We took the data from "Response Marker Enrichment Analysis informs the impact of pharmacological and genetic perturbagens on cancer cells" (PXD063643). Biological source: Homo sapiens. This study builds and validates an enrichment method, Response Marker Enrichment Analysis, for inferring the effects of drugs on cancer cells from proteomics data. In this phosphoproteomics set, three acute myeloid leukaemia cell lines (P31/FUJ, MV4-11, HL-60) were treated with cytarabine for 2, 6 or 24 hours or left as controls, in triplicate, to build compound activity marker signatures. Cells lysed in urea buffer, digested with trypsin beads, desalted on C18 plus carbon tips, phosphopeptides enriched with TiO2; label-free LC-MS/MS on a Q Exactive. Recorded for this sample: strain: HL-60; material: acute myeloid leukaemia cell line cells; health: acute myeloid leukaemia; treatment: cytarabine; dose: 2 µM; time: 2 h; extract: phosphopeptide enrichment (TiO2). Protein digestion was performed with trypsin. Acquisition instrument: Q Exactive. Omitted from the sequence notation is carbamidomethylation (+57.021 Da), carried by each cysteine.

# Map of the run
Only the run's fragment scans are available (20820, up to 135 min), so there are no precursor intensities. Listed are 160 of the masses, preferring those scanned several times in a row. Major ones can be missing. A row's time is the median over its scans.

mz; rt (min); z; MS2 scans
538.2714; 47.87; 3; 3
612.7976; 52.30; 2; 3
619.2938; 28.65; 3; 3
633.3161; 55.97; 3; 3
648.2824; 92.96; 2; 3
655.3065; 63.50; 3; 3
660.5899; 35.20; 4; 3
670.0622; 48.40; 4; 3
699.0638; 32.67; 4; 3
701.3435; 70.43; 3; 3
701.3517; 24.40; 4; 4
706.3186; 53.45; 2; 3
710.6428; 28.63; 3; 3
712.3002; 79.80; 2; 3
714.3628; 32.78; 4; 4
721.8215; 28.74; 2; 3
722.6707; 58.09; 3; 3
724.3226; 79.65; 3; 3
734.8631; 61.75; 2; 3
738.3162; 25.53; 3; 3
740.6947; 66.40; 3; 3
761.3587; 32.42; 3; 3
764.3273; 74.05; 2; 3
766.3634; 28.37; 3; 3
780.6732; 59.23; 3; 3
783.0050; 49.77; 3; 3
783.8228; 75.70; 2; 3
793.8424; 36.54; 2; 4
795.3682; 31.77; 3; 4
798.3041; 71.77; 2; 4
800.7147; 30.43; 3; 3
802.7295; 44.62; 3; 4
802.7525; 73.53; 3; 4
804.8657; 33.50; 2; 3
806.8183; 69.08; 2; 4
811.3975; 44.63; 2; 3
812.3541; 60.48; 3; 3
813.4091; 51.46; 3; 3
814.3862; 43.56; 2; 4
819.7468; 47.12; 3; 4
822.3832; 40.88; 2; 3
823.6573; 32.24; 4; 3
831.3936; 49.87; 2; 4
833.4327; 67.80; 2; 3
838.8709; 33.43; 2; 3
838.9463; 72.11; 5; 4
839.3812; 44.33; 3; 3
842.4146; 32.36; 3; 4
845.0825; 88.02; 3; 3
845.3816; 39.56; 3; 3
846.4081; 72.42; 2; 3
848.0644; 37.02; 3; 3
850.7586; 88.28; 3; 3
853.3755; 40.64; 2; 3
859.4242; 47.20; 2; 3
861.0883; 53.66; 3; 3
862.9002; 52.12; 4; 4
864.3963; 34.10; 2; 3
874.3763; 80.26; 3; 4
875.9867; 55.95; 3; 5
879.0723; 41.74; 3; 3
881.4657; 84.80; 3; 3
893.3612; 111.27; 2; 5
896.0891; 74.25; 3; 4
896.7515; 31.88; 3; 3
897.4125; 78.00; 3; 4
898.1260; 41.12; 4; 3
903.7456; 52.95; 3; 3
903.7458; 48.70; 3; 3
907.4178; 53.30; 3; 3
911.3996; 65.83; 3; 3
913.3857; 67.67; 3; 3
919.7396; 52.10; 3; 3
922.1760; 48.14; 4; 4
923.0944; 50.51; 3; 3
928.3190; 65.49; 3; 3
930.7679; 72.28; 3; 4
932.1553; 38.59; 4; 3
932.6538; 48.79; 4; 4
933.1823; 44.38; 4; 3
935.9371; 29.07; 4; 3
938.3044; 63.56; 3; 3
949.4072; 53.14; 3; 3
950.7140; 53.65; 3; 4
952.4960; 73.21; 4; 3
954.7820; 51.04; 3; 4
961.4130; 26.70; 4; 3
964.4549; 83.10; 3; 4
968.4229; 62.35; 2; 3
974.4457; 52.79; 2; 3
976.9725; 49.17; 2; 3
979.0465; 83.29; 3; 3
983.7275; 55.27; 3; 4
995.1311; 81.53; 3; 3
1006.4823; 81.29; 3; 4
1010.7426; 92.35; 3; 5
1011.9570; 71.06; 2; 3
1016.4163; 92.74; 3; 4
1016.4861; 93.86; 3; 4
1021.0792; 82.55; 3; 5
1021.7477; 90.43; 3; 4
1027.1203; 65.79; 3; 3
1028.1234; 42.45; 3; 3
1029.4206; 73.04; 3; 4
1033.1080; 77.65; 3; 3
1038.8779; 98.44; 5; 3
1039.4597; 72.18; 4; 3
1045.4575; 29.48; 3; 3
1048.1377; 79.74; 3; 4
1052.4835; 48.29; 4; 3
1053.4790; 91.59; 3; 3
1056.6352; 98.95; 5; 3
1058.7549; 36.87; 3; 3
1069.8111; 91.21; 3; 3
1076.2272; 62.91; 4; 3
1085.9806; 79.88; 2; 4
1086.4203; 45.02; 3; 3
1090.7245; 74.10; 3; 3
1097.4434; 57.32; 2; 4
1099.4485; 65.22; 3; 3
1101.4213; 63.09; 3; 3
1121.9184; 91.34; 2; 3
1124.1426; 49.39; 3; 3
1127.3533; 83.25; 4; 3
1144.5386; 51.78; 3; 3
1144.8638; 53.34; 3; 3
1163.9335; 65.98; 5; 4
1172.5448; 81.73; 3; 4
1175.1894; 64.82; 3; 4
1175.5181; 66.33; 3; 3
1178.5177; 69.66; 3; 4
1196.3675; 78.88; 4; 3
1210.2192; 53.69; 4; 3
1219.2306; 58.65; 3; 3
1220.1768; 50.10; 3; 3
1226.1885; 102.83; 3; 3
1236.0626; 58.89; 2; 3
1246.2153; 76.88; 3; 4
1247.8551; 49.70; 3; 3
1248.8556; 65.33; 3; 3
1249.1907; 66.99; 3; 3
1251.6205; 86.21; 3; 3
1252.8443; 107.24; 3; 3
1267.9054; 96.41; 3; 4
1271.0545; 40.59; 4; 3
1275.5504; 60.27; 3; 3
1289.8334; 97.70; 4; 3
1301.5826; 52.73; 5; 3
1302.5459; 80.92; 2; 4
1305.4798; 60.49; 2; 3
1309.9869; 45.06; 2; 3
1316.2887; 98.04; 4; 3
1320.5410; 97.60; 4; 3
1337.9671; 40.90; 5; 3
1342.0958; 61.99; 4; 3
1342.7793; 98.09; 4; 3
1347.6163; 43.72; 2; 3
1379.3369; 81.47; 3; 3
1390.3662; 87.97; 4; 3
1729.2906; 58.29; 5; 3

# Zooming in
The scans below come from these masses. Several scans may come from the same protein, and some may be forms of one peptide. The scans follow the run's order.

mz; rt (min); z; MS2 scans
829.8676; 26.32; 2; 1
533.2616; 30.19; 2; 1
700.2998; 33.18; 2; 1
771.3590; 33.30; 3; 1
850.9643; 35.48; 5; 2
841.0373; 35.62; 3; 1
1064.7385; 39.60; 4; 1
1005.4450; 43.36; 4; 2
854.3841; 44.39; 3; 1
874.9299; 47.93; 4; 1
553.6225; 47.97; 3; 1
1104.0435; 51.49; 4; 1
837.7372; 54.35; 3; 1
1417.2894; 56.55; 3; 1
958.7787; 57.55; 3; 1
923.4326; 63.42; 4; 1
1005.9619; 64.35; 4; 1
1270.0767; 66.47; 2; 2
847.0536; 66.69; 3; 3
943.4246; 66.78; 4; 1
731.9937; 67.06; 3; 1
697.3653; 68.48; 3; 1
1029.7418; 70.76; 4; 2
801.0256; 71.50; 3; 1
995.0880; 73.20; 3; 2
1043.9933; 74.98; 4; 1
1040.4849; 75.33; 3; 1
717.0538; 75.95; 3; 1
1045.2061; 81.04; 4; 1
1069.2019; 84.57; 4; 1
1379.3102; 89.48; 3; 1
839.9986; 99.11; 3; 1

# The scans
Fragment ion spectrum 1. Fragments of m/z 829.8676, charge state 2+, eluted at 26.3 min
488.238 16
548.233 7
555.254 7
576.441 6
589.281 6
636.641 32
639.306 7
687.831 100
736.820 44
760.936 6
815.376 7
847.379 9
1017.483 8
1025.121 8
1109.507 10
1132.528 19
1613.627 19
Interpretation: VSPPAPGS(ph)APETPEDK
P(correct): 90%
Ions assigned:
488.238 16 y4
548.233 7 none
555.254 7 y11-H3PO4 2+
576.441 6 none
589.281 6 y5
636.641 32 none
639.306 7 y13-H3PO4 2+
687.831 100 y14-H3PO4 2+
736.820 44 y14 2+
760.936 6 none
815.376 7 y7
847.379 9 none
1017.483 8 none
1025.121 8 none
1109.507 10 y11-H3PO4
1132.528 19 none
1613.627 19 none

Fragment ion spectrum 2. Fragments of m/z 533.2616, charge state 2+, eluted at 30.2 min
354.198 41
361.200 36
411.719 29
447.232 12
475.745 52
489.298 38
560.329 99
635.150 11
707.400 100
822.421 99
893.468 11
Interpretation: DGADFAKWR
P(correct): 99%
Ions assigned:
354.198 41 y5 2+
361.200 36 y2
411.719 29 y6 2+
447.232 12 y7 2+
475.745 52 y8 2+
489.298 38 y3
560.329 99 y4
635.150 11 none
707.400 100 y5
822.421 99 y6
893.468 11 y7

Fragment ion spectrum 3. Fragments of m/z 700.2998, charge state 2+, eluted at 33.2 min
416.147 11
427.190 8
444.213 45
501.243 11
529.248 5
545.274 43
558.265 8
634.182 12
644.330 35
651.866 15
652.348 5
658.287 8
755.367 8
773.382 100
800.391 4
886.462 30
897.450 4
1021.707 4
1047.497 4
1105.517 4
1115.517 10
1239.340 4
Interpretation: SVS(ph)CIEVTPGDR
P(correct): 90%
Other contenders: S(ph)VSCIEVTPGDR (confidence 10%)
Ions assigned, taking the likeliest candidate:
416.147 11 none
427.190 8 y4-NH3
444.213 45 y4
501.243 11 none
529.248 5 b5-H3PO4
545.274 43 y5
558.265 8 y10-H3PO4 2+
634.182 12 none
644.330 35 y6
651.866 15 none
652.348 5 none
658.287 8 b6-H3PO4
755.367 8 y7-H2O
773.382 100 y7
800.391 4 none
886.462 30 y8
897.450 4 none
1021.707 4 none
1047.497 4 none
1105.517 4 none
1115.517 10 y10-H3PO4
1239.340 4 none

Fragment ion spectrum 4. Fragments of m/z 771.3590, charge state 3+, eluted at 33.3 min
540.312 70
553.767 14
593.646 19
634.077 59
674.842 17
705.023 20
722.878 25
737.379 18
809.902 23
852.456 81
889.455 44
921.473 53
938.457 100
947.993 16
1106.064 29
Interpretation: GYTDPCVATSLKS(ph)PSQPQAPK
P(correct): 85%
Ions assigned:
540.312 70 y5
553.767 14 none
593.646 19 none
634.077 59 none
674.842 17 none
705.023 20 none
722.878 25 none
737.379 18 none
809.902 23 y15 2+
852.456 81 y8
889.455 44 y17-H3PO4 2+
921.473 53 y9-H3PO4
938.457 100 y17 2+
947.993 16 none
1106.064 29 none

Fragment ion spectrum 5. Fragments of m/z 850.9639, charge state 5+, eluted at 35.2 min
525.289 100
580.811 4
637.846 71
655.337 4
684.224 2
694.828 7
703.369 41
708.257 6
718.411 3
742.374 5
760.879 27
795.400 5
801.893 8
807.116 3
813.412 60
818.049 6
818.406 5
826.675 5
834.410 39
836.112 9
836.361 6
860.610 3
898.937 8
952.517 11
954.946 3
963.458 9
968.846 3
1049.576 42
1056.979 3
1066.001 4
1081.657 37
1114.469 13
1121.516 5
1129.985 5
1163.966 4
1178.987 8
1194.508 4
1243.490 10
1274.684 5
Interpretation: GSGEKPVSAPGDDTES(ph)LHS(ph)QGEEEFDMPQPPHGHVLHR
P(correct): 40%
Other contenders: GSGEKPVSAPGDDT(ph)ESLHS(ph)QGEEEFDMPQPPHGHVLHR (confidence 25%); GSGEKPVSAPGDDT(ph)ES(ph)LHSQGEEEFDMPQPPHGHVLHR (confidence 20%)
Ions assigned, taking the likeliest candidate:
525.289 100 y9 2+
580.811 4 y10-NH3 2+
637.846 71 y11 2+
655.337 4 b7
684.224 2 none
694.828 7 none
703.369 41 y12 2+
708.257 6 none
718.411 3 y6
742.374 5 b8
760.879 27 y13 2+
795.400 5 b9-H2O
801.893 8 none
807.116 3 none
813.412 60 b9
818.049 6 none
818.406 5 none
826.675 5 none
834.410 39 y14 2+
836.112 9 none
836.361 6 none
860.610 3 none
898.937 8 y15 2+
952.517 11 y8
954.946 3 y16-NH3 2+
963.458 9 y16 2+
968.846 3 none
1049.576 42 y9
1056.979 3 none
1066.001 4 none
1081.657 37 none
1114.469 13 none
1121.516 5 none
1129.985 5 none
1163.966 4 none
1178.987 8 b23-H3PO4 2+
1194.508 4 none
1243.490 10 b24-H3PO4 2+
1274.684 5 y11

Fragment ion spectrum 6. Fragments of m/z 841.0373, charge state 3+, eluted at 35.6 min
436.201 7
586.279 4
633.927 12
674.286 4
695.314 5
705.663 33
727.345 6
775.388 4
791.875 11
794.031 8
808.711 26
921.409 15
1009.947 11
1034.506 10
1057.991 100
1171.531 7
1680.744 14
Interpretation: AS(ph)PAPGSGHPEGPGAHLDMNSLDRA
P(correct): 90%
Ions assigned:
436.201 7 none
586.279 4 y10 2+
633.927 12 none
674.286 4 none
695.314 5 b16-H3PO4 2+
705.663 33 none
727.345 6 y14 2+
775.388 4 none
791.875 11 y15 2+
794.031 8 none
808.711 26 none
921.409 15 y8
1009.947 11 none
1034.506 10 y9
1057.991 100 y21 2+
1171.531 7 y10
1680.744 14 none

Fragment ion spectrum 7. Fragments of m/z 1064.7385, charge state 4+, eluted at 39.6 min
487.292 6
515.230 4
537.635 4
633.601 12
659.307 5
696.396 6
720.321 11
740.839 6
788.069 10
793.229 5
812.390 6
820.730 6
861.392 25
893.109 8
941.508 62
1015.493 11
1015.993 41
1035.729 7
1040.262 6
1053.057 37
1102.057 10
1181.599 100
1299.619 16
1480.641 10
Interpretation: YPASQASRPQSFCPGCPCPGS(ph)PGHQAPRPGPSVVDAAGLR with an M+2 precursor
P(correct): 55%
Ions assigned:
487.292 6 y5
515.230 4 none
537.635 4 none
633.601 12 none
659.307 5 none
696.396 6 y14 2+
720.321 11 none
740.839 6 b13 2+
788.069 10 none
793.229 5 none
812.390 6 none
820.730 6 y24 3+
861.392 25 none
893.109 8 none
941.508 62 y19 2+
1015.493 11 none
1015.993 41 y20-H2O 2+
1035.729 7 none
1040.262 6 none
1053.057 37 y22-H3PO4 2+
1102.057 10 y22 2+
1181.599 100 y24-H3PO4 2+
1299.619 16 none
1480.641 10 none

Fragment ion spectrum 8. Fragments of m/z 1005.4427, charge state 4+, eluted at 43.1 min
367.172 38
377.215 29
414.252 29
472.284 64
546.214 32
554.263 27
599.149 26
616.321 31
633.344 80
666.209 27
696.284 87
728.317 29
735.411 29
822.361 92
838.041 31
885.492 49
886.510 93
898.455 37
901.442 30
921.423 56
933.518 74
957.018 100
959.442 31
Interpretation: RRTSDPSAAVNHVSSTTS(ph)LGENYEDDDLVNSDEVMK
P(correct): 10%
Other contenders: RRTSDPSAAVNHVSS(ph)TTSLGENYEDDDLVNSDEVMK (confidence 10%); RRTSDPSAAVNHVS(ph)STTSLGENYEDDDLVNSDEVMK (confidence 10%); RRTS(ph)DPSAAVNHVSSTTSLGENYEDDDLVNSDEVMK (confidence 5%)
Ions assigned, taking the likeliest candidate:
367.172 38 none
377.215 29 y3
414.252 29 b3
472.284 64 none
546.214 32 none
554.263 27 none
599.149 26 none
616.321 31 b5
633.344 80 none
666.209 27 none
696.284 87 none
728.317 29 none
735.411 29 none
822.361 92 y7
838.041 31 none
885.492 49 none
886.510 93 none
898.455 37 none
901.442 30 none
921.423 56 y8
933.518 74 none
957.018 100 none
959.442 31 b18-NH3 2+

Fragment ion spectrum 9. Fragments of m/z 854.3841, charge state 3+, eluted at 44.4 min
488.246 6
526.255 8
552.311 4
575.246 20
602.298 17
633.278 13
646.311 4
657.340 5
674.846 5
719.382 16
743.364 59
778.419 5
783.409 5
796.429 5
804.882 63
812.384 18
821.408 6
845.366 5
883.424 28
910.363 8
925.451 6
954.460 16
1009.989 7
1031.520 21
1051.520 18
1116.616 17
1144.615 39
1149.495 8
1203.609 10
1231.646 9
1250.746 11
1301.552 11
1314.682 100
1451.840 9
Interpretation: SGLAFSRPSQLST(ph)PAAS(ph)PSASEPR
P(correct): 80%
Other contenders: SGLAFSRPSQLS(ph)TPAAS(ph)PSASEPR (confidence 10%)
Ions assigned, taking the likeliest candidate:
488.246 6 y4
526.255 8 y11-H3PO4 2+
552.311 4 none
575.246 20 y11 2+
602.298 17 none
633.278 13 none
646.311 4 y6
657.340 5 none
674.846 5 none
719.382 16 b7
743.364 59 y7
778.419 5 none
783.409 5 none
796.429 5 none
804.882 63 none
812.384 18 y8-H3PO4
821.408 6 none
845.366 5 none
883.424 28 y9-H3PO4
910.363 8 y8
925.451 6 none
954.460 16 y10-H3PO4
1009.989 7 none
1031.520 21 b10
1051.520 18 y11-H3PO4
1116.616 17 a11
1144.615 39 b11
1149.495 8 y11
1203.609 10 none
1231.646 9 b12
1250.746 11 none
1301.552 11 none
1314.682 100 b13-H3PO4
1451.840 9 none

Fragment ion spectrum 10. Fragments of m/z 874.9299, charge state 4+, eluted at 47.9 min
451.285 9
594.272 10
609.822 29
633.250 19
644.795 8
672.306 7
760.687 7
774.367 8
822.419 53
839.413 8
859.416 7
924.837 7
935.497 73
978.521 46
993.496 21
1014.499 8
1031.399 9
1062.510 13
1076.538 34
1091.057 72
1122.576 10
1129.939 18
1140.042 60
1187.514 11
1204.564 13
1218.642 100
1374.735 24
Interpretation: RKPS(ph)PEPEGEVGPPKIN(deam)GEAQPWLSTSTEGLK
P(correct): 55%
Ions assigned:
451.285 9 b4-H3PO4
594.272 10 none
609.822 29 y11 2+
633.250 19 none
644.795 8 none
672.306 7 b12 2+
760.687 7 none
774.367 8 none
822.419 53 y8
839.413 8 none
859.416 7 none
924.837 7 none
935.497 73 y9
978.521 46 none
993.496 21 none
1014.499 8 none
1031.399 9 none
1062.510 13 none
1076.538 34 none
1091.057 72 b21-H3PO4 2+
1122.576 10 none
1129.939 18 none
1140.042 60 b21 2+
1187.514 11 b10
1204.564 13 none
1218.642 100 y11
1374.735 24 none

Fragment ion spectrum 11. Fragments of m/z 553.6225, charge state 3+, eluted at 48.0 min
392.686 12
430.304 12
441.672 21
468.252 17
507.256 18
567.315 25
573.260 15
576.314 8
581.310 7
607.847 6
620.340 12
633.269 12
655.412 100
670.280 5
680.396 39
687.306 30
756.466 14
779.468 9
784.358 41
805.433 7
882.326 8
Interpretation: TQT(ph)PPLGQTPQLGLK
P(correct): 65%
Other contenders: T(ph)QTPPLGQTPQLGLK (confidence 25%)
Ions assigned, taking the likeliest candidate:
392.686 12 none
430.304 12 y4
441.672 21 none
468.252 17 none
507.256 18 b5-H3PO4
567.315 25 none
573.260 15 none
576.314 8 none
581.310 7 none
607.847 6 none
620.340 12 b6-H3PO4
633.269 12 none
655.412 100 y6
670.280 5 none
680.396 39 none
687.306 30 none
756.466 14 y7
779.468 9 none
784.358 41 none
805.433 7 b8-H3PO4
882.326 8 none

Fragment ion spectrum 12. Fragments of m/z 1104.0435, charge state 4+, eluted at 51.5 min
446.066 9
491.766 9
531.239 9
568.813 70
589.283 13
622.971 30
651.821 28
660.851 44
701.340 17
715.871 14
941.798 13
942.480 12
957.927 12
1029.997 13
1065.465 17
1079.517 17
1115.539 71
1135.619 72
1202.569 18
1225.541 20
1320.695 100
Interpretation: RFEHGSPSYIQVTSPLSQQVQTQS(ph)PTQPSPGPGQALQNVR with an M+1 precursor
P(correct): 25%
Other contenders: RFEHGSPSYIQVTS(ph)PLSQQVQTQSPTQPSPGPGQALQNVR with an M+1 precursor (confidence 20%); RFEHGSPSYIQVTSPLS(ph)QQVQTQSPTQPSPGPGQALQNVR with an M+1 precursor (confidence 5%)
Ions assigned, taking the likeliest candidate:
446.066 9 none
491.766 9 y9 2+
531.239 9 b9 2+
568.813 70 y11 2+
589.283 13 none
622.971 30 none
651.821 28 b11 2+
660.851 44 y13 2+
701.340 17 b12 2+
715.871 14 y14-H2O 2+
941.798 13 none
942.480 12 none
957.927 12 none
1029.997 13 none
1065.465 17 none
1079.517 17 none
1115.539 71 none
1135.619 72 none
1202.569 18 none
1225.541 20 none
1320.695 100 y13

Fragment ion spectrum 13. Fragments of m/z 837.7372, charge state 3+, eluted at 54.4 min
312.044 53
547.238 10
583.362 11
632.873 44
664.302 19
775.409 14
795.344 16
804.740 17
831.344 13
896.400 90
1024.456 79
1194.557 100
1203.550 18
Interpretation: ALIERPS(ph)QNNIGIQTMECSLR with an M+1 precursor
P(correct): 90%
Ions assigned:
312.044 53 none
547.238 10 none
583.362 11 b5
632.873 44 none
664.302 19 y5
775.409 14 none
795.344 16 y6
804.740 17 parent-H3PO4 3+
831.344 13 none
896.400 90 y7
1024.456 79 y8
1194.557 100 y10
1203.550 18 b10

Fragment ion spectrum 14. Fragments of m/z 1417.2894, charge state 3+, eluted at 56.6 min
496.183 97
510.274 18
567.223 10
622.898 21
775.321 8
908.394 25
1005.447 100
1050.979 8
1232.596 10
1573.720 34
Interpretation: ALS(ph)SQESKPEHQGLAEPEN(deam)DQLPEEYQQPPPFAPGYC with an M+1 precursor
P(correct): 15%
Other contenders: ALSSQESKPEHQGLAEPENDQLPEEY(ph)QQPPPFAPGYC with an M+2 precursor (confidence 5%); ALSSQES(ph)KPEHQGLAEPENDQLPEEYQQPPPFAPGYC with an M+2 precursor (confidence 5%); ALSS(ph)QESKPEHQGLAEPENDQLPEEYQQPPPFAPGYC with an M+2 precursor (confidence 5%)
Ions assigned, taking the likeliest candidate:
496.183 97 y4
510.274 18 int(PPPFA)
567.223 10 b5
622.898 21 none
775.321 8 int(PEEYQQ)
908.394 25 y8
1005.447 100 y9
1050.979 8 none
1232.596 10 none
1573.720 34 b28-H3PO4 2+

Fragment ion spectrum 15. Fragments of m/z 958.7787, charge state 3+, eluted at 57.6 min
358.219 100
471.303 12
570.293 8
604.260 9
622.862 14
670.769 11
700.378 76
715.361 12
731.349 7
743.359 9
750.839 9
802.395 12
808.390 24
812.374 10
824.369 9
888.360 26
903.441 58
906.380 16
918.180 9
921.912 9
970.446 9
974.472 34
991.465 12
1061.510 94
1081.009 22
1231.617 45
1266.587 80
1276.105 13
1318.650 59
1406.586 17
Interpretation: EVSS(ph)RPST(ph)PGLSVVSGISATSEDIPNK
P(correct): 15%
Other contenders: EVS(ph)SRPST(ph)PGLSVVSGISATSEDIPNK (confidence 15%); EVSSRPS(ph)T(ph)PGLSVVSGISATSEDIPNK (confidence 15%); EVSSRPST(ph)PGLS(ph)VVSGISATSEDIPNK (confidence 15%)
Ions assigned, taking the likeliest candidate:
358.219 100 none
471.303 12 none
570.293 8 none
604.260 9 none
622.862 14 none
670.769 11 b12-H2O 2+
700.378 76 none
715.361 12 y6
731.349 7 none
743.359 9 none
750.839 9 none
802.395 12 y7
808.390 24 none
812.374 10 none
824.369 9 none
888.360 26 none
903.441 58 y8
906.380 16 none
918.180 9 none
921.912 9 none
970.446 9 none
974.472 34 y9
991.465 12 none
1061.510 94 y10
1081.009 22 none
1231.617 45 y12
1266.587 80 none
1276.105 13 none
1318.650 59 y13
1406.586 17 none

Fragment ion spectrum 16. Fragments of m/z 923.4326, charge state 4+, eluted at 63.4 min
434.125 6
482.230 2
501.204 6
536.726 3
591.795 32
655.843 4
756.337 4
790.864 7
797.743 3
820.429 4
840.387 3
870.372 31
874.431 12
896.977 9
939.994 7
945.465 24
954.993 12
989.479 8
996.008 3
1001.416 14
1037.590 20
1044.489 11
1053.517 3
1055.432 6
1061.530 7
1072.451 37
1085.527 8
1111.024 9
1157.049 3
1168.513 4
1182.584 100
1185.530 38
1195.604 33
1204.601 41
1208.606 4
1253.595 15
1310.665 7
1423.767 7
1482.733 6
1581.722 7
Interpretation: HNLFEDNMALPSESVSS(ph)LTDLKPPTGSNQASPAR
P(correct): 40%
Other contenders: HNLFEDNMALPSESVS(ph)SLTDLKPPTGSNQASPAR (confidence 40%)
Ions assigned, taking the likeliest candidate:
434.125 6 none
482.230 2 none
501.204 6 b8 2+
536.726 3 b9 2+
591.795 32 y12 2+
655.843 4 y13 2+
756.337 4 b6
790.864 7 none
797.743 3 none
820.429 4 y16 2+
840.387 3 none
870.372 31 b7
874.431 12 none
896.977 9 none
939.994 7 none
945.465 24 none
954.993 12 y19-H3PO4 2+
989.479 8 none
996.008 3 none
1001.416 14 b8
1037.590 20 none
1044.489 11 y20-H2O 2+
1053.517 3 y20 2+
1055.432 6 b9-NH3
1061.530 7 none
1072.451 37 b9
1085.527 8 y11
1111.024 9 none
1157.049 3 none
1168.513 4 b10-NH3
1182.584 100 y12
1185.530 38 b10
1195.604 33 none
1204.601 41 y24-H3PO4 2+
1208.606 4 none
1253.595 15 y24 2+
1310.665 7 y13
1423.767 7 y14
1482.733 6 b28-H3PO4 2+
1581.722 7 y30-NH3 2+

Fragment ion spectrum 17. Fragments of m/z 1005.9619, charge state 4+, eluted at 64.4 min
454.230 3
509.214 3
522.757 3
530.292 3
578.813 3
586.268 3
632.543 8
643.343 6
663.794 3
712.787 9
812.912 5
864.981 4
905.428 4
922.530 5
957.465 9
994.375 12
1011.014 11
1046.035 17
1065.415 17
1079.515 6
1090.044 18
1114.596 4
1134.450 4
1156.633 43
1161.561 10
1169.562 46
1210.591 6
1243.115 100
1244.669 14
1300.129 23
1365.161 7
Interpretation: RNNS(ph)GEAGGAATQELFCSACDQLFLSPHQLQQHLR
P(correct): 60%
Ions assigned:
454.230 3 none
509.214 3 none
522.757 3 none
530.292 3 y8 2+
578.813 3 y9 2+
586.268 3 none
632.543 8 none
643.343 6 none
663.794 3 none
712.787 9 none
812.912 5 none
864.981 4 none
905.428 4 none
922.530 5 y7
957.465 9 none
994.375 12 b10
1011.014 11 none
1046.035 17 y17 2+
1065.415 17 b11
1079.515 6 none
1090.044 18 none
1114.596 4 none
1134.450 4 none
1156.633 43 y9
1161.561 10 none
1169.562 46 y19 2+
1210.591 6 none
1243.115 100 y20 2+
1244.669 14 none
1300.129 23 none
1365.161 7 none

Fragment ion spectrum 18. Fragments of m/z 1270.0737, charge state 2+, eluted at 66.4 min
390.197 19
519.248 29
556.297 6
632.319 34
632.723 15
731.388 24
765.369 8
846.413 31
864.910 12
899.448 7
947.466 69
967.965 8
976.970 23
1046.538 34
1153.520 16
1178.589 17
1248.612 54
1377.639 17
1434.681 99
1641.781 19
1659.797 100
Interpretation: MVIQGPSS(ph)PQGEAMVTDVLEDQK
P(correct): 95%
Ions assigned:
390.197 19 y3
519.248 29 y4
556.297 6 none
632.319 34 y5
632.723 15 none
731.388 24 y6
765.369 8 none
846.413 31 y7
864.910 12 y16-H3PO4 2+
899.448 7 none
947.466 69 y8
967.965 8 none
976.970 23 none
1046.538 34 y9
1153.520 16 none
1178.589 17 none
1248.612 54 y11
1377.639 17 y12
1434.681 99 y13
1641.781 19 y15-H2O
1659.797 100 y15

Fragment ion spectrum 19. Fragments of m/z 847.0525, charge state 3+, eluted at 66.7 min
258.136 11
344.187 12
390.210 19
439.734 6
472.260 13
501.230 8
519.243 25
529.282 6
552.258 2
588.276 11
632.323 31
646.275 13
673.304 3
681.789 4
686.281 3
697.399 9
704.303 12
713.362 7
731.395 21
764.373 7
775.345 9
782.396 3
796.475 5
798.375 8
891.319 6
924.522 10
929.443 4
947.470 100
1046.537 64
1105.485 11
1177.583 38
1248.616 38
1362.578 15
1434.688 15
The same neutral mass as scan 18, at another charge and at about the same time. The peaks in common include scan 18's y4, y5, y6, y8, y9, y11 and y13.
Interpretation: MVIQGPSS(ph)PQGEAMVTDVLEDQK
P(correct): 90%
Other contenders: MVIQGPS(ph)SPQGEAMVTDVLEDQK (confidence 10%)
Ions assigned, taking the likeliest candidate:
258.136 11 none
344.187 12 none
390.210 19 none
439.734 6 none
472.260 13 b4
501.230 8 y4-H2O
519.243 25 y4
529.282 6 b5
552.258 2 none
588.276 11 none
632.323 31 y5
646.275 13 none
673.304 3 none
681.789 4 none
686.281 3 none
697.399 9 none
704.303 12 none
713.362 7 b7
731.395 21 y6
764.373 7 none
775.345 9 none
782.396 3 none
796.475 5 none
798.375 8 none
891.319 6 none
924.522 10 none
929.443 4 none
947.470 100 y8
1046.537 64 y9
1105.485 11 b10
1177.583 38 y10
1248.616 38 y11
1362.578 15 b13
1434.688 15 y13

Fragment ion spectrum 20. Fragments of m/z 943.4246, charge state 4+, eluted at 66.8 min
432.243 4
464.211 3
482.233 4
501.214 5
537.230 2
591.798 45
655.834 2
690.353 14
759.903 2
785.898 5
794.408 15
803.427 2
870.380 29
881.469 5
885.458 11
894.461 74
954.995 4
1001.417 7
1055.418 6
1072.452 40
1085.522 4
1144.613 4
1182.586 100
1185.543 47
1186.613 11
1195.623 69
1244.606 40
Interpretation: HNLFEDNMALPS(ph)ESVS(ph)SLTDLKPPTGSNQASPAR
P(correct): 10%
Other contenders: HNLFEDNMALPS(ph)ESVSS(ph)LTDLKPPTGSNQASPAR (confidence 10%); HNLFEDNMALPSES(ph)VSS(ph)LTDLKPPTGSNQASPAR (confidence 10%); HNLFEDNMALPSES(ph)VS(ph)SLTDLKPPTGSNQASPAR (confidence 10%)
Ions assigned, taking the likeliest candidate:
432.243 4 none
464.211 3 none
482.233 4 none
501.214 5 b8 2+
537.230 2 none
591.798 45 y12 2+
655.834 2 y13 2+
690.353 14 none
759.903 2 none
785.898 5 none
794.408 15 none
803.427 2 none
870.380 29 b7
881.469 5 none
885.458 11 none
894.461 74 none
954.995 4 y19-H3PO4 2+
1001.417 7 b8
1055.418 6 b9-NH3
1072.452 40 b9
1085.522 4 y11
1144.613 4 none
1182.586 100 y12
1185.543 47 b10
1186.613 11 none
1195.623 69 none
1244.606 40 y24-H3PO4 2+

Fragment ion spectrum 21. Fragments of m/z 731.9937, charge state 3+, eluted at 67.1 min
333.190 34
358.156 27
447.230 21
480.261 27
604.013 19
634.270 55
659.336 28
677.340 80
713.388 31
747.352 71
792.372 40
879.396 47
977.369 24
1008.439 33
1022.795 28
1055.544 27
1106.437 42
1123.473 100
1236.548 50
Interpretation: LIEDEFIIDESDQS(ph)FASR
P(correct): 98%
Ions assigned:
333.190 34 y3
358.156 27 none
447.230 21 none
480.261 27 y4
604.013 19 none
634.270 55 none
659.336 28 none
677.340 80 y6-H3PO4
713.388 31 none
747.352 71 b6
792.372 40 y7-H3PO4
879.396 47 y8-H3PO4
977.369 24 y8
1008.439 33 y9-H3PO4
1022.795 28 none
1055.544 27 none
1106.437 42 y9
1123.473 100 y10-H3PO4
1236.548 50 y11-H3PO4

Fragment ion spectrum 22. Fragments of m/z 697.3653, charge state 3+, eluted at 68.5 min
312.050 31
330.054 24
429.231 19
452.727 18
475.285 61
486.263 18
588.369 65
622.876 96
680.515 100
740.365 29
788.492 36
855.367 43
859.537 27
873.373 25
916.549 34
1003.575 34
Interpretation: KLS(ph)FTESLTSGASLLTLNK
P(correct): 40%
Other contenders: KLSFT(ph)ESLTSGASLLTLNK (confidence 30%); KLSFTES(ph)LTSGASLLTLNK (confidence 15%)
Ions assigned, taking the likeliest candidate:
312.050 31 none
330.054 24 none
429.231 19 none
452.727 18 none
475.285 61 y4
486.263 18 none
588.369 65 y5
622.876 96 none
680.515 100 none
740.365 29 none
788.492 36 y7
855.367 43 b7-H2O
859.537 27 y8
873.373 25 b7
916.549 34 y9
1003.575 34 y10

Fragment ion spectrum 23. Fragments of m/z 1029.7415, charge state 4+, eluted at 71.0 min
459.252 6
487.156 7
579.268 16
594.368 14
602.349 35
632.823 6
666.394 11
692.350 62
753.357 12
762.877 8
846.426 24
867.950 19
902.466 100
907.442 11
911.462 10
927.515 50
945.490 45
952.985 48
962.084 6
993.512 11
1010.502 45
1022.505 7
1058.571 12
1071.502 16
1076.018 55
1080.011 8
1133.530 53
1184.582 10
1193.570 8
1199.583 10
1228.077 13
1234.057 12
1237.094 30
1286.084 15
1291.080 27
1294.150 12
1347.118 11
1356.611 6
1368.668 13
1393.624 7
Interpretation: RAS(ph)AILPGVLGSETLSNEVFQES(ph)EEEKQPEVPSSLAK
P(correct): 75%
Other contenders: RAS(ph)AILPGVLGSETLS(ph)NEVFQESEEEKQPEVPSSLAK (confidence 10%)
Ions assigned, taking the likeliest candidate:
459.252 6 none
487.156 7 none
579.268 16 b5
594.368 14 b6-H3PO4
602.349 35 y6
632.823 6 none
666.394 11 none
692.350 62 b6
753.357 12 none
762.877 8 none
846.426 24 b8
867.950 19 none
902.466 100 none
907.442 11 none
911.462 10 none
927.515 50 y9
945.490 45 b9
952.985 48 none
962.084 6 none
993.512 11 none
1010.502 45 none
1022.505 7 y18-H3PO4 2+
1058.571 12 b10
1071.502 16 y18 2+
1076.018 55 none
1080.011 8 none
1133.530 53 none
1184.582 10 none
1193.570 8 y21-H3PO4 2+
1199.583 10 none
1228.077 13 none
1234.057 12 y21-NH3 2+
1237.094 30 y22-H3PO4 2+
1286.084 15 y22 2+
1291.080 27 none
1294.150 12 none
1347.118 11 none
1356.611 6 none
1368.668 13 none
1393.624 7 b25-H2O 2+

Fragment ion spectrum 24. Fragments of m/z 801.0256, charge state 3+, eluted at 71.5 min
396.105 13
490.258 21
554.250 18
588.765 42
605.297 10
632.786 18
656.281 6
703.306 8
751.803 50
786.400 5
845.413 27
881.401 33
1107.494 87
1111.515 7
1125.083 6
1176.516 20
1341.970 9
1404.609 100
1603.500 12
Interpretation: LQTTDNLLPMS(ph)PEEFDEVSR
P(correct): 90%
Ions assigned:
396.105 13 none
490.258 21 y4
554.250 18 y9 2+
588.765 42 y10-H3PO4 2+
605.297 10 y5
632.786 18 none
656.281 6 b6-NH3
703.306 8 none
751.803 50 y12 2+
786.400 5 b7
845.413 27 none
881.401 33 y7
1107.494 87 y9
1111.515 7 none
1125.083 6 none
1176.516 20 y10-H3PO4
1341.970 9 none
1404.609 100 y12-H3PO4
1603.500 12 none

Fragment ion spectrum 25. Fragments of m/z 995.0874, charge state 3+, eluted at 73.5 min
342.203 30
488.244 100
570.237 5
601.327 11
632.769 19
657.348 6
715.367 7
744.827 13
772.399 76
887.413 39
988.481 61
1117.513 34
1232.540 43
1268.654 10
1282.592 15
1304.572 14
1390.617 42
Interpretation: LLDLSDSTS(ph)VAS(ph)FPSADETDGNLPESR
P(correct): 20%
Other contenders: LLDLSDS(ph)TSVAS(ph)FPSADETDGNLPESR (confidence 20%); LLDLSDST(ph)SVAS(ph)FPSADETDGNLPESR (confidence 15%); LLDLSDS(ph)TS(ph)VASFPSADETDGNLPESR (confidence 10%)
Ions assigned, taking the likeliest candidate:
342.203 30 b3
488.244 100 y4
570.237 5 none
601.327 11 y5
632.769 19 none
657.348 6 b6
715.367 7 y6
744.827 13 none
772.399 76 y7
887.413 39 y8
988.481 61 y9
1117.513 34 y10
1232.540 43 y11
1268.654 10 none
1282.592 15 none
1304.572 14 none
1390.617 42 y13

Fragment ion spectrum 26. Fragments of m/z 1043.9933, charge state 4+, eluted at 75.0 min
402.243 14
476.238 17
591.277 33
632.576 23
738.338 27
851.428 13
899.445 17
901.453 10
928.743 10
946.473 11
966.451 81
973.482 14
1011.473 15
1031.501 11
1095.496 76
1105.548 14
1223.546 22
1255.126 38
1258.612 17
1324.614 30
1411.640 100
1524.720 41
Interpretation: EQLSAQELM(ox)ESGLQIQKS(ph)PEPEVLSTQEDLFDQSNK with an M+1 precursor
P(correct): 65%
Other contenders: EQLSAQELM(ox)ES(ph)GLQIQKSPEPEVLSTQEDLFDQSNK with an M+1 precursor (confidence 15%)
Ions assigned, taking the likeliest candidate:
402.243 14 none
476.238 17 y4
591.277 33 y5
632.576 23 none
738.338 27 y6
851.428 13 y7
899.445 17 b8
901.453 10 none
928.743 10 none
946.473 11 none
966.451 81 y8
973.482 14 none
1011.473 15 y35 4+
1031.501 11 none
1095.496 76 y9
1105.548 14 none
1223.546 22 y10
1255.126 38 none
1258.612 17 none
1324.614 30 y11
1411.640 100 y12
1524.720 41 y13

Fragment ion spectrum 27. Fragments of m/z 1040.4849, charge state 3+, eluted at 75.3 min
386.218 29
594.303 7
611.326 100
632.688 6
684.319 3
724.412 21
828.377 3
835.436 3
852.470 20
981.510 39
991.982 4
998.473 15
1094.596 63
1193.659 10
Interpretation: VADPVDSSNLDTCGSIS(ph)QVIEQLPQPNR
P(correct): 60%
Other contenders: VADPVDSSNLDTCGS(ph)ISQVIEQLPQPNR (confidence 20%); VADPVDSSNLDT(ph)CGSISQVIEQLPQPNR (confidence 5%)
Ions assigned, taking the likeliest candidate:
386.218 29 y3
594.303 7 y5-NH3
611.326 100 y5
632.688 6 none
684.319 3 b7
724.412 21 y6
828.377 3 none
835.436 3 y7-NH3
852.470 20 y7
981.510 39 y8
991.982 4 none
998.473 15 b10
1094.596 63 y9
1193.659 10 y10

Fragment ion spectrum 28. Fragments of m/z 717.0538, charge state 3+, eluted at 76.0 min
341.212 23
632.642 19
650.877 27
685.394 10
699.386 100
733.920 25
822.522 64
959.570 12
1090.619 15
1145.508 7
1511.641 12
Interpretation: VIQLMPS(ph)PIMHPLILNPR
P(correct): 90%
Ions assigned:
341.212 23 b3
632.642 19 none
650.877 27 y11 2+
685.394 10 y12-H3PO4 2+
699.386 100 none
733.920 25 y13-H3PO4 2+
822.522 64 y7
959.570 12 y8
1090.619 15 y9
1145.508 7 none
1511.641 12 none

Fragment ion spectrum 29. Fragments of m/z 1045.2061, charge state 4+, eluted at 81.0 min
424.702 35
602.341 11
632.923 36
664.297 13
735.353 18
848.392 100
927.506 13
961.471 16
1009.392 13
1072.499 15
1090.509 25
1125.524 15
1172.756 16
Interpretation: DPSVDITQDLVDESEEERFDDMSS(ph)PGLELPSCELSR with an M+1 precursor
P(correct): 30%
Other contenders: DPSVDITQDLVDESEEERFDDMS(ph)SPGLELPSCELSR with an M+1 precursor (confidence 10%); DPS(ph)VDITQDLVDESEEERFDDMSSPGLELPSCELSR with an M+1 precursor (confidence 5%); DPSVDITQDLVDES(ph)EEERFDDMSSPGLELPSCELSR with an M+1 precursor (confidence 5%)
Ions assigned, taking the likeliest candidate:
424.702 35 y7 2+
602.341 11 none
632.923 36 none
664.297 13 y5
735.353 18 none
848.392 100 y7
927.506 13 none
961.471 16 y8
1009.392 13 none
1072.499 15 y9-H2O
1090.509 25 y9
1125.524 15 none
1172.756 16 none

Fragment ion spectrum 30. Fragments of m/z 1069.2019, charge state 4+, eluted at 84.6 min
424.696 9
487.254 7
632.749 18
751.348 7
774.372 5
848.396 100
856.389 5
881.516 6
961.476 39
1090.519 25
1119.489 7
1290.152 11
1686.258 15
Interpretation: DPS(ph)VDITQDLVDESEEERFDDM(ox)SS(ph)PGLELPSCELSR with an M+1 precursor
P(correct): 15%
Other contenders: DPSVDITQDLVDESEEERFDDM(ox)S(ph)S(ph)PGLELPSCELSR with an M+1 precursor (confidence 15%); DPSVDITQDLVDES(ph)EEERFDDM(ox)SS(ph)PGLELPSCELSR with an M+1 precursor (confidence 10%); DPSVDIT(ph)QDLVDESEEERFDDM(ox)SS(ph)PGLELPSCELSR with an M+1 precursor (confidence 5%)
Ions assigned, taking the likeliest candidate:
424.696 9 y7 2+
487.254 7 y4-NH3
632.749 18 none
751.348 7 y6
774.372 5 none
848.396 100 y7
856.389 5 none
881.516 6 none
961.476 39 y8
1090.519 25 y9
1119.489 7 none
1290.152 11 none
1686.258 15 none

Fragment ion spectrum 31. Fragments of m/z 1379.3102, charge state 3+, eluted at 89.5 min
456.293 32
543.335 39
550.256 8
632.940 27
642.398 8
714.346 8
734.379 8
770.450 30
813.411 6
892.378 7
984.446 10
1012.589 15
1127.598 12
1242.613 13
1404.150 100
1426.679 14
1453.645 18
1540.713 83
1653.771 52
Interpretation: AGSSSLTQVTDLAPSLHDLDNIFDNS(ph)DDDELGAVSPALR
P(correct): 75%
Other contenders: AGSSSLTQVTDLAPS(ph)LHDLDNIFDNSDDDELGAVSPALR (confidence 10%)
Ions assigned, taking the likeliest candidate:
456.293 32 y4
543.335 39 y5
550.256 8 none
632.940 27 none
642.398 8 y6
714.346 8 b8-H2O
734.379 8 none
770.450 30 y8
813.411 6 b9-H2O
892.378 7 none
984.446 10 none
1012.589 15 y10
1127.598 12 y11
1242.613 13 y12
1404.150 100 y26-H3PO4 2+
1426.679 14 y14-H3PO4
1453.645 18 none
1540.713 83 y15-H3PO4
1653.771 52 y31-H3PO4 2+

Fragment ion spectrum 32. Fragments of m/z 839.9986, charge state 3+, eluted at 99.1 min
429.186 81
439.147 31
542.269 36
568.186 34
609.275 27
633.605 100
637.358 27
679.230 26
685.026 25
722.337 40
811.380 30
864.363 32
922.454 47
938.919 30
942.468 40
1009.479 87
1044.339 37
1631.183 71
Interpretation: NQWLTWLET(ph)AEEEESEEEAD
P(correct): 30%
Other contenders: NQWLTWLETAEEEES(ph)EEEAD (confidence 30%)
Ions assigned, taking the likeliest candidate:
429.186 81 b3
439.147 31 none
542.269 36 b4
568.186 34 none
609.275 27 none
633.605 100 none
637.358 27 none
679.230 26 y6
685.026 25 none
722.337 40 none
811.380 30 b6-H2O
864.363 32 none
922.454 47 none
938.919 30 none
942.468 40 b7
1009.479 87 none
1044.339 37 none
1631.183 71 none

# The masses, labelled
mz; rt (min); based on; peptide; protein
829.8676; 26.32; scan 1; VSPPAPGS(ph)APETPEDK; MYO9B
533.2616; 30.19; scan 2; DGADFAKWR; ALDOA (or a close relative)
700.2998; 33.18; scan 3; SVS(ph)CIEVTPGDR (site uncertain); HSH2D
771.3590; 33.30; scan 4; GYTDPCVATSLKS(ph)PSQPQAPK; HSH2D
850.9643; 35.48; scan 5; GSGEKPVSAPGDDTES(ph)LHS(ph)QGEEEFDMPQPPHGHVLHR (site uncertain); TP53BP1
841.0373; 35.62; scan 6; AS(ph)PAPGSGHPEGPGAHLDMNSLDRA; TOMM70
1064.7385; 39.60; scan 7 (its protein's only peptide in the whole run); YPASQASRPQSFCPGCPCPGS(ph)PGHQAPRPGPSVVDAAGLR with an M+2 precursor (uncertain); TMC8, if the peptide is right (rests on one peptide)
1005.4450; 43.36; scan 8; RRTSDPSAAVNHVSSTTS(ph)LGENYEDDDLVNSDEVMK (only a guess); ATL2, if the peptide is right
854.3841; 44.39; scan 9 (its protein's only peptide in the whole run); SGLAFSRPSQLST(ph)PAAS(ph)PSASEPR (site uncertain); FBXW9 (rests on one peptide)
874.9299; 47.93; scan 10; RKPS(ph)PEPEGEVGPPKIN(deam)GEAQPWLSTSTEGLK (uncertain); IRF2BP2, if the peptide is right
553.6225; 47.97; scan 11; TQT(ph)PPLGQTPQLGLK (site uncertain); EIF4G2
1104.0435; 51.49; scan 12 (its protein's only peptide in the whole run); RFEHGSPSYIQVTSPLSQQVQTQS(ph)PTQPSPGPGQALQNVR with an M+1 precursor (only a guess); EP400 (or a close relative), if the peptide is right (rests on one peptide)
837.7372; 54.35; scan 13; ALIERPS(ph)QNNIGIQTMECSLR with an M+1 precursor; TP53BP1
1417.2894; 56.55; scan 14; ALS(ph)SQESKPEHQGLAEPEN(deam)DQLPEEYQQPPPFAPGYC with an M+1 precursor (only a guess); HSH2D, if the peptide is right
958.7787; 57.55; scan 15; EVSS(ph)RPST(ph)PGLSVVSGISATSEDIPNK (only a guess); GAPVD1, if the peptide is right
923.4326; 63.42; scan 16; HNLFEDNMALPSESVSS(ph)LTDLKPPTGSNQASPAR (site uncertain); NIBAN1
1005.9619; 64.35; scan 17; RNNS(ph)GEAGGAATQELFCSACDQLFLSPHQLQQHLR (uncertain); ZNF574, if the peptide is right
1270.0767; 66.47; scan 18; MVIQGPSS(ph)PQGEAMVTDVLEDQK; TP53BP1
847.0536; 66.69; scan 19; MVIQGPSS(ph)PQGEAMVTDVLEDQK (site uncertain); TP53BP1
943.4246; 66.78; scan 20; HNLFEDNMALPS(ph)ESVS(ph)SLTDLKPPTGSNQASPAR (only a guess); NIBAN1, if the peptide is right
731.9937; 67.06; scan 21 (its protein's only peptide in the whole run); LIEDEFIIDESDQS(ph)FASR; CENPC (rests on one peptide)
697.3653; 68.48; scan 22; KLS(ph)FTESLTSGASLLTLNK (site uncertain); NFKB1
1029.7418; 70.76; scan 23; RAS(ph)AILPGVLGSETLSNEVFQES(ph)EEEKQPEVPSSLAK (site uncertain); NIBAN1
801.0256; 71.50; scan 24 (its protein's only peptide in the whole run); LQTTDNLLPMS(ph)PEEFDEVSR; STAT1 (rests on one peptide)
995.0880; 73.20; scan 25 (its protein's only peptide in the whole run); LLDLSDSTS(ph)VAS(ph)FPSADETDGNLPESR (only a guess); ROCK1, if the peptide is right (rests on one peptide)
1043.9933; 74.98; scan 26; EQLSAQELM(ox)ESGLQIQKS(ph)PEPEVLSTQEDLFDQSNK with an M+1 precursor (uncertain); TP53BP1, if the peptide is right
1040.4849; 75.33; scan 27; VADPVDSSNLDTCGSIS(ph)QVIEQLPQPNR (site uncertain); TP53BP1
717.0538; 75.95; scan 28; VIQLMPS(ph)PIMHPLILNPR; ETV6
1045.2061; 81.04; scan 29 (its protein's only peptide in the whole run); DPSVDITQDLVDESEEERFDDMSS(ph)PGLELPSCELSR with an M+1 precursor (only a guess); PPP4R3A, if the peptide is right (rests on one peptide)
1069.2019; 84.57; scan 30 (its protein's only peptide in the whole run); DPS(ph)VDITQDLVDESEEERFDDM(ox)SS(ph)PGLELPSCELSR with an M+1 precursor (only a guess); PPP4R3A, if the peptide is right (rests on one peptide)
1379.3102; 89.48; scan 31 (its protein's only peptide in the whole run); AGSSSLTQVTDLAPSLHDLDNIFDNS(ph)DDDELGAVSPALR (site uncertain); MED13L (rests on one peptide)
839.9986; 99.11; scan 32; NQWLTWLET(ph)AEEEESEEEAD (only a guess); EIF4G2, if the peptide is right

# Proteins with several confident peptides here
- Scans 3 and 4: 2 peptides of Hematopoietic SH2 domain-containing protein (HSH2D, Q96JZ2). These scans cover residues 264-284 and 296-307 of its 352 residues. Scan 14 may belong here too.
- Scans 5, 13, 18, 19 and 27: 4 peptides of TP53-binding protein 1 (TP53BP1, Q12888). These scans cover residues 89-116, 1107-1129, 1142-1162 and 1201-1238 of its 1972 residues. Scan 26 may belong here too.
- Scans 16 and 23: 2 peptides of Protein Niban 1 (NIBAN1, Q9BZQ8). These scans cover residues 566-636 of its 928 residues. Scan 20 may belong here too.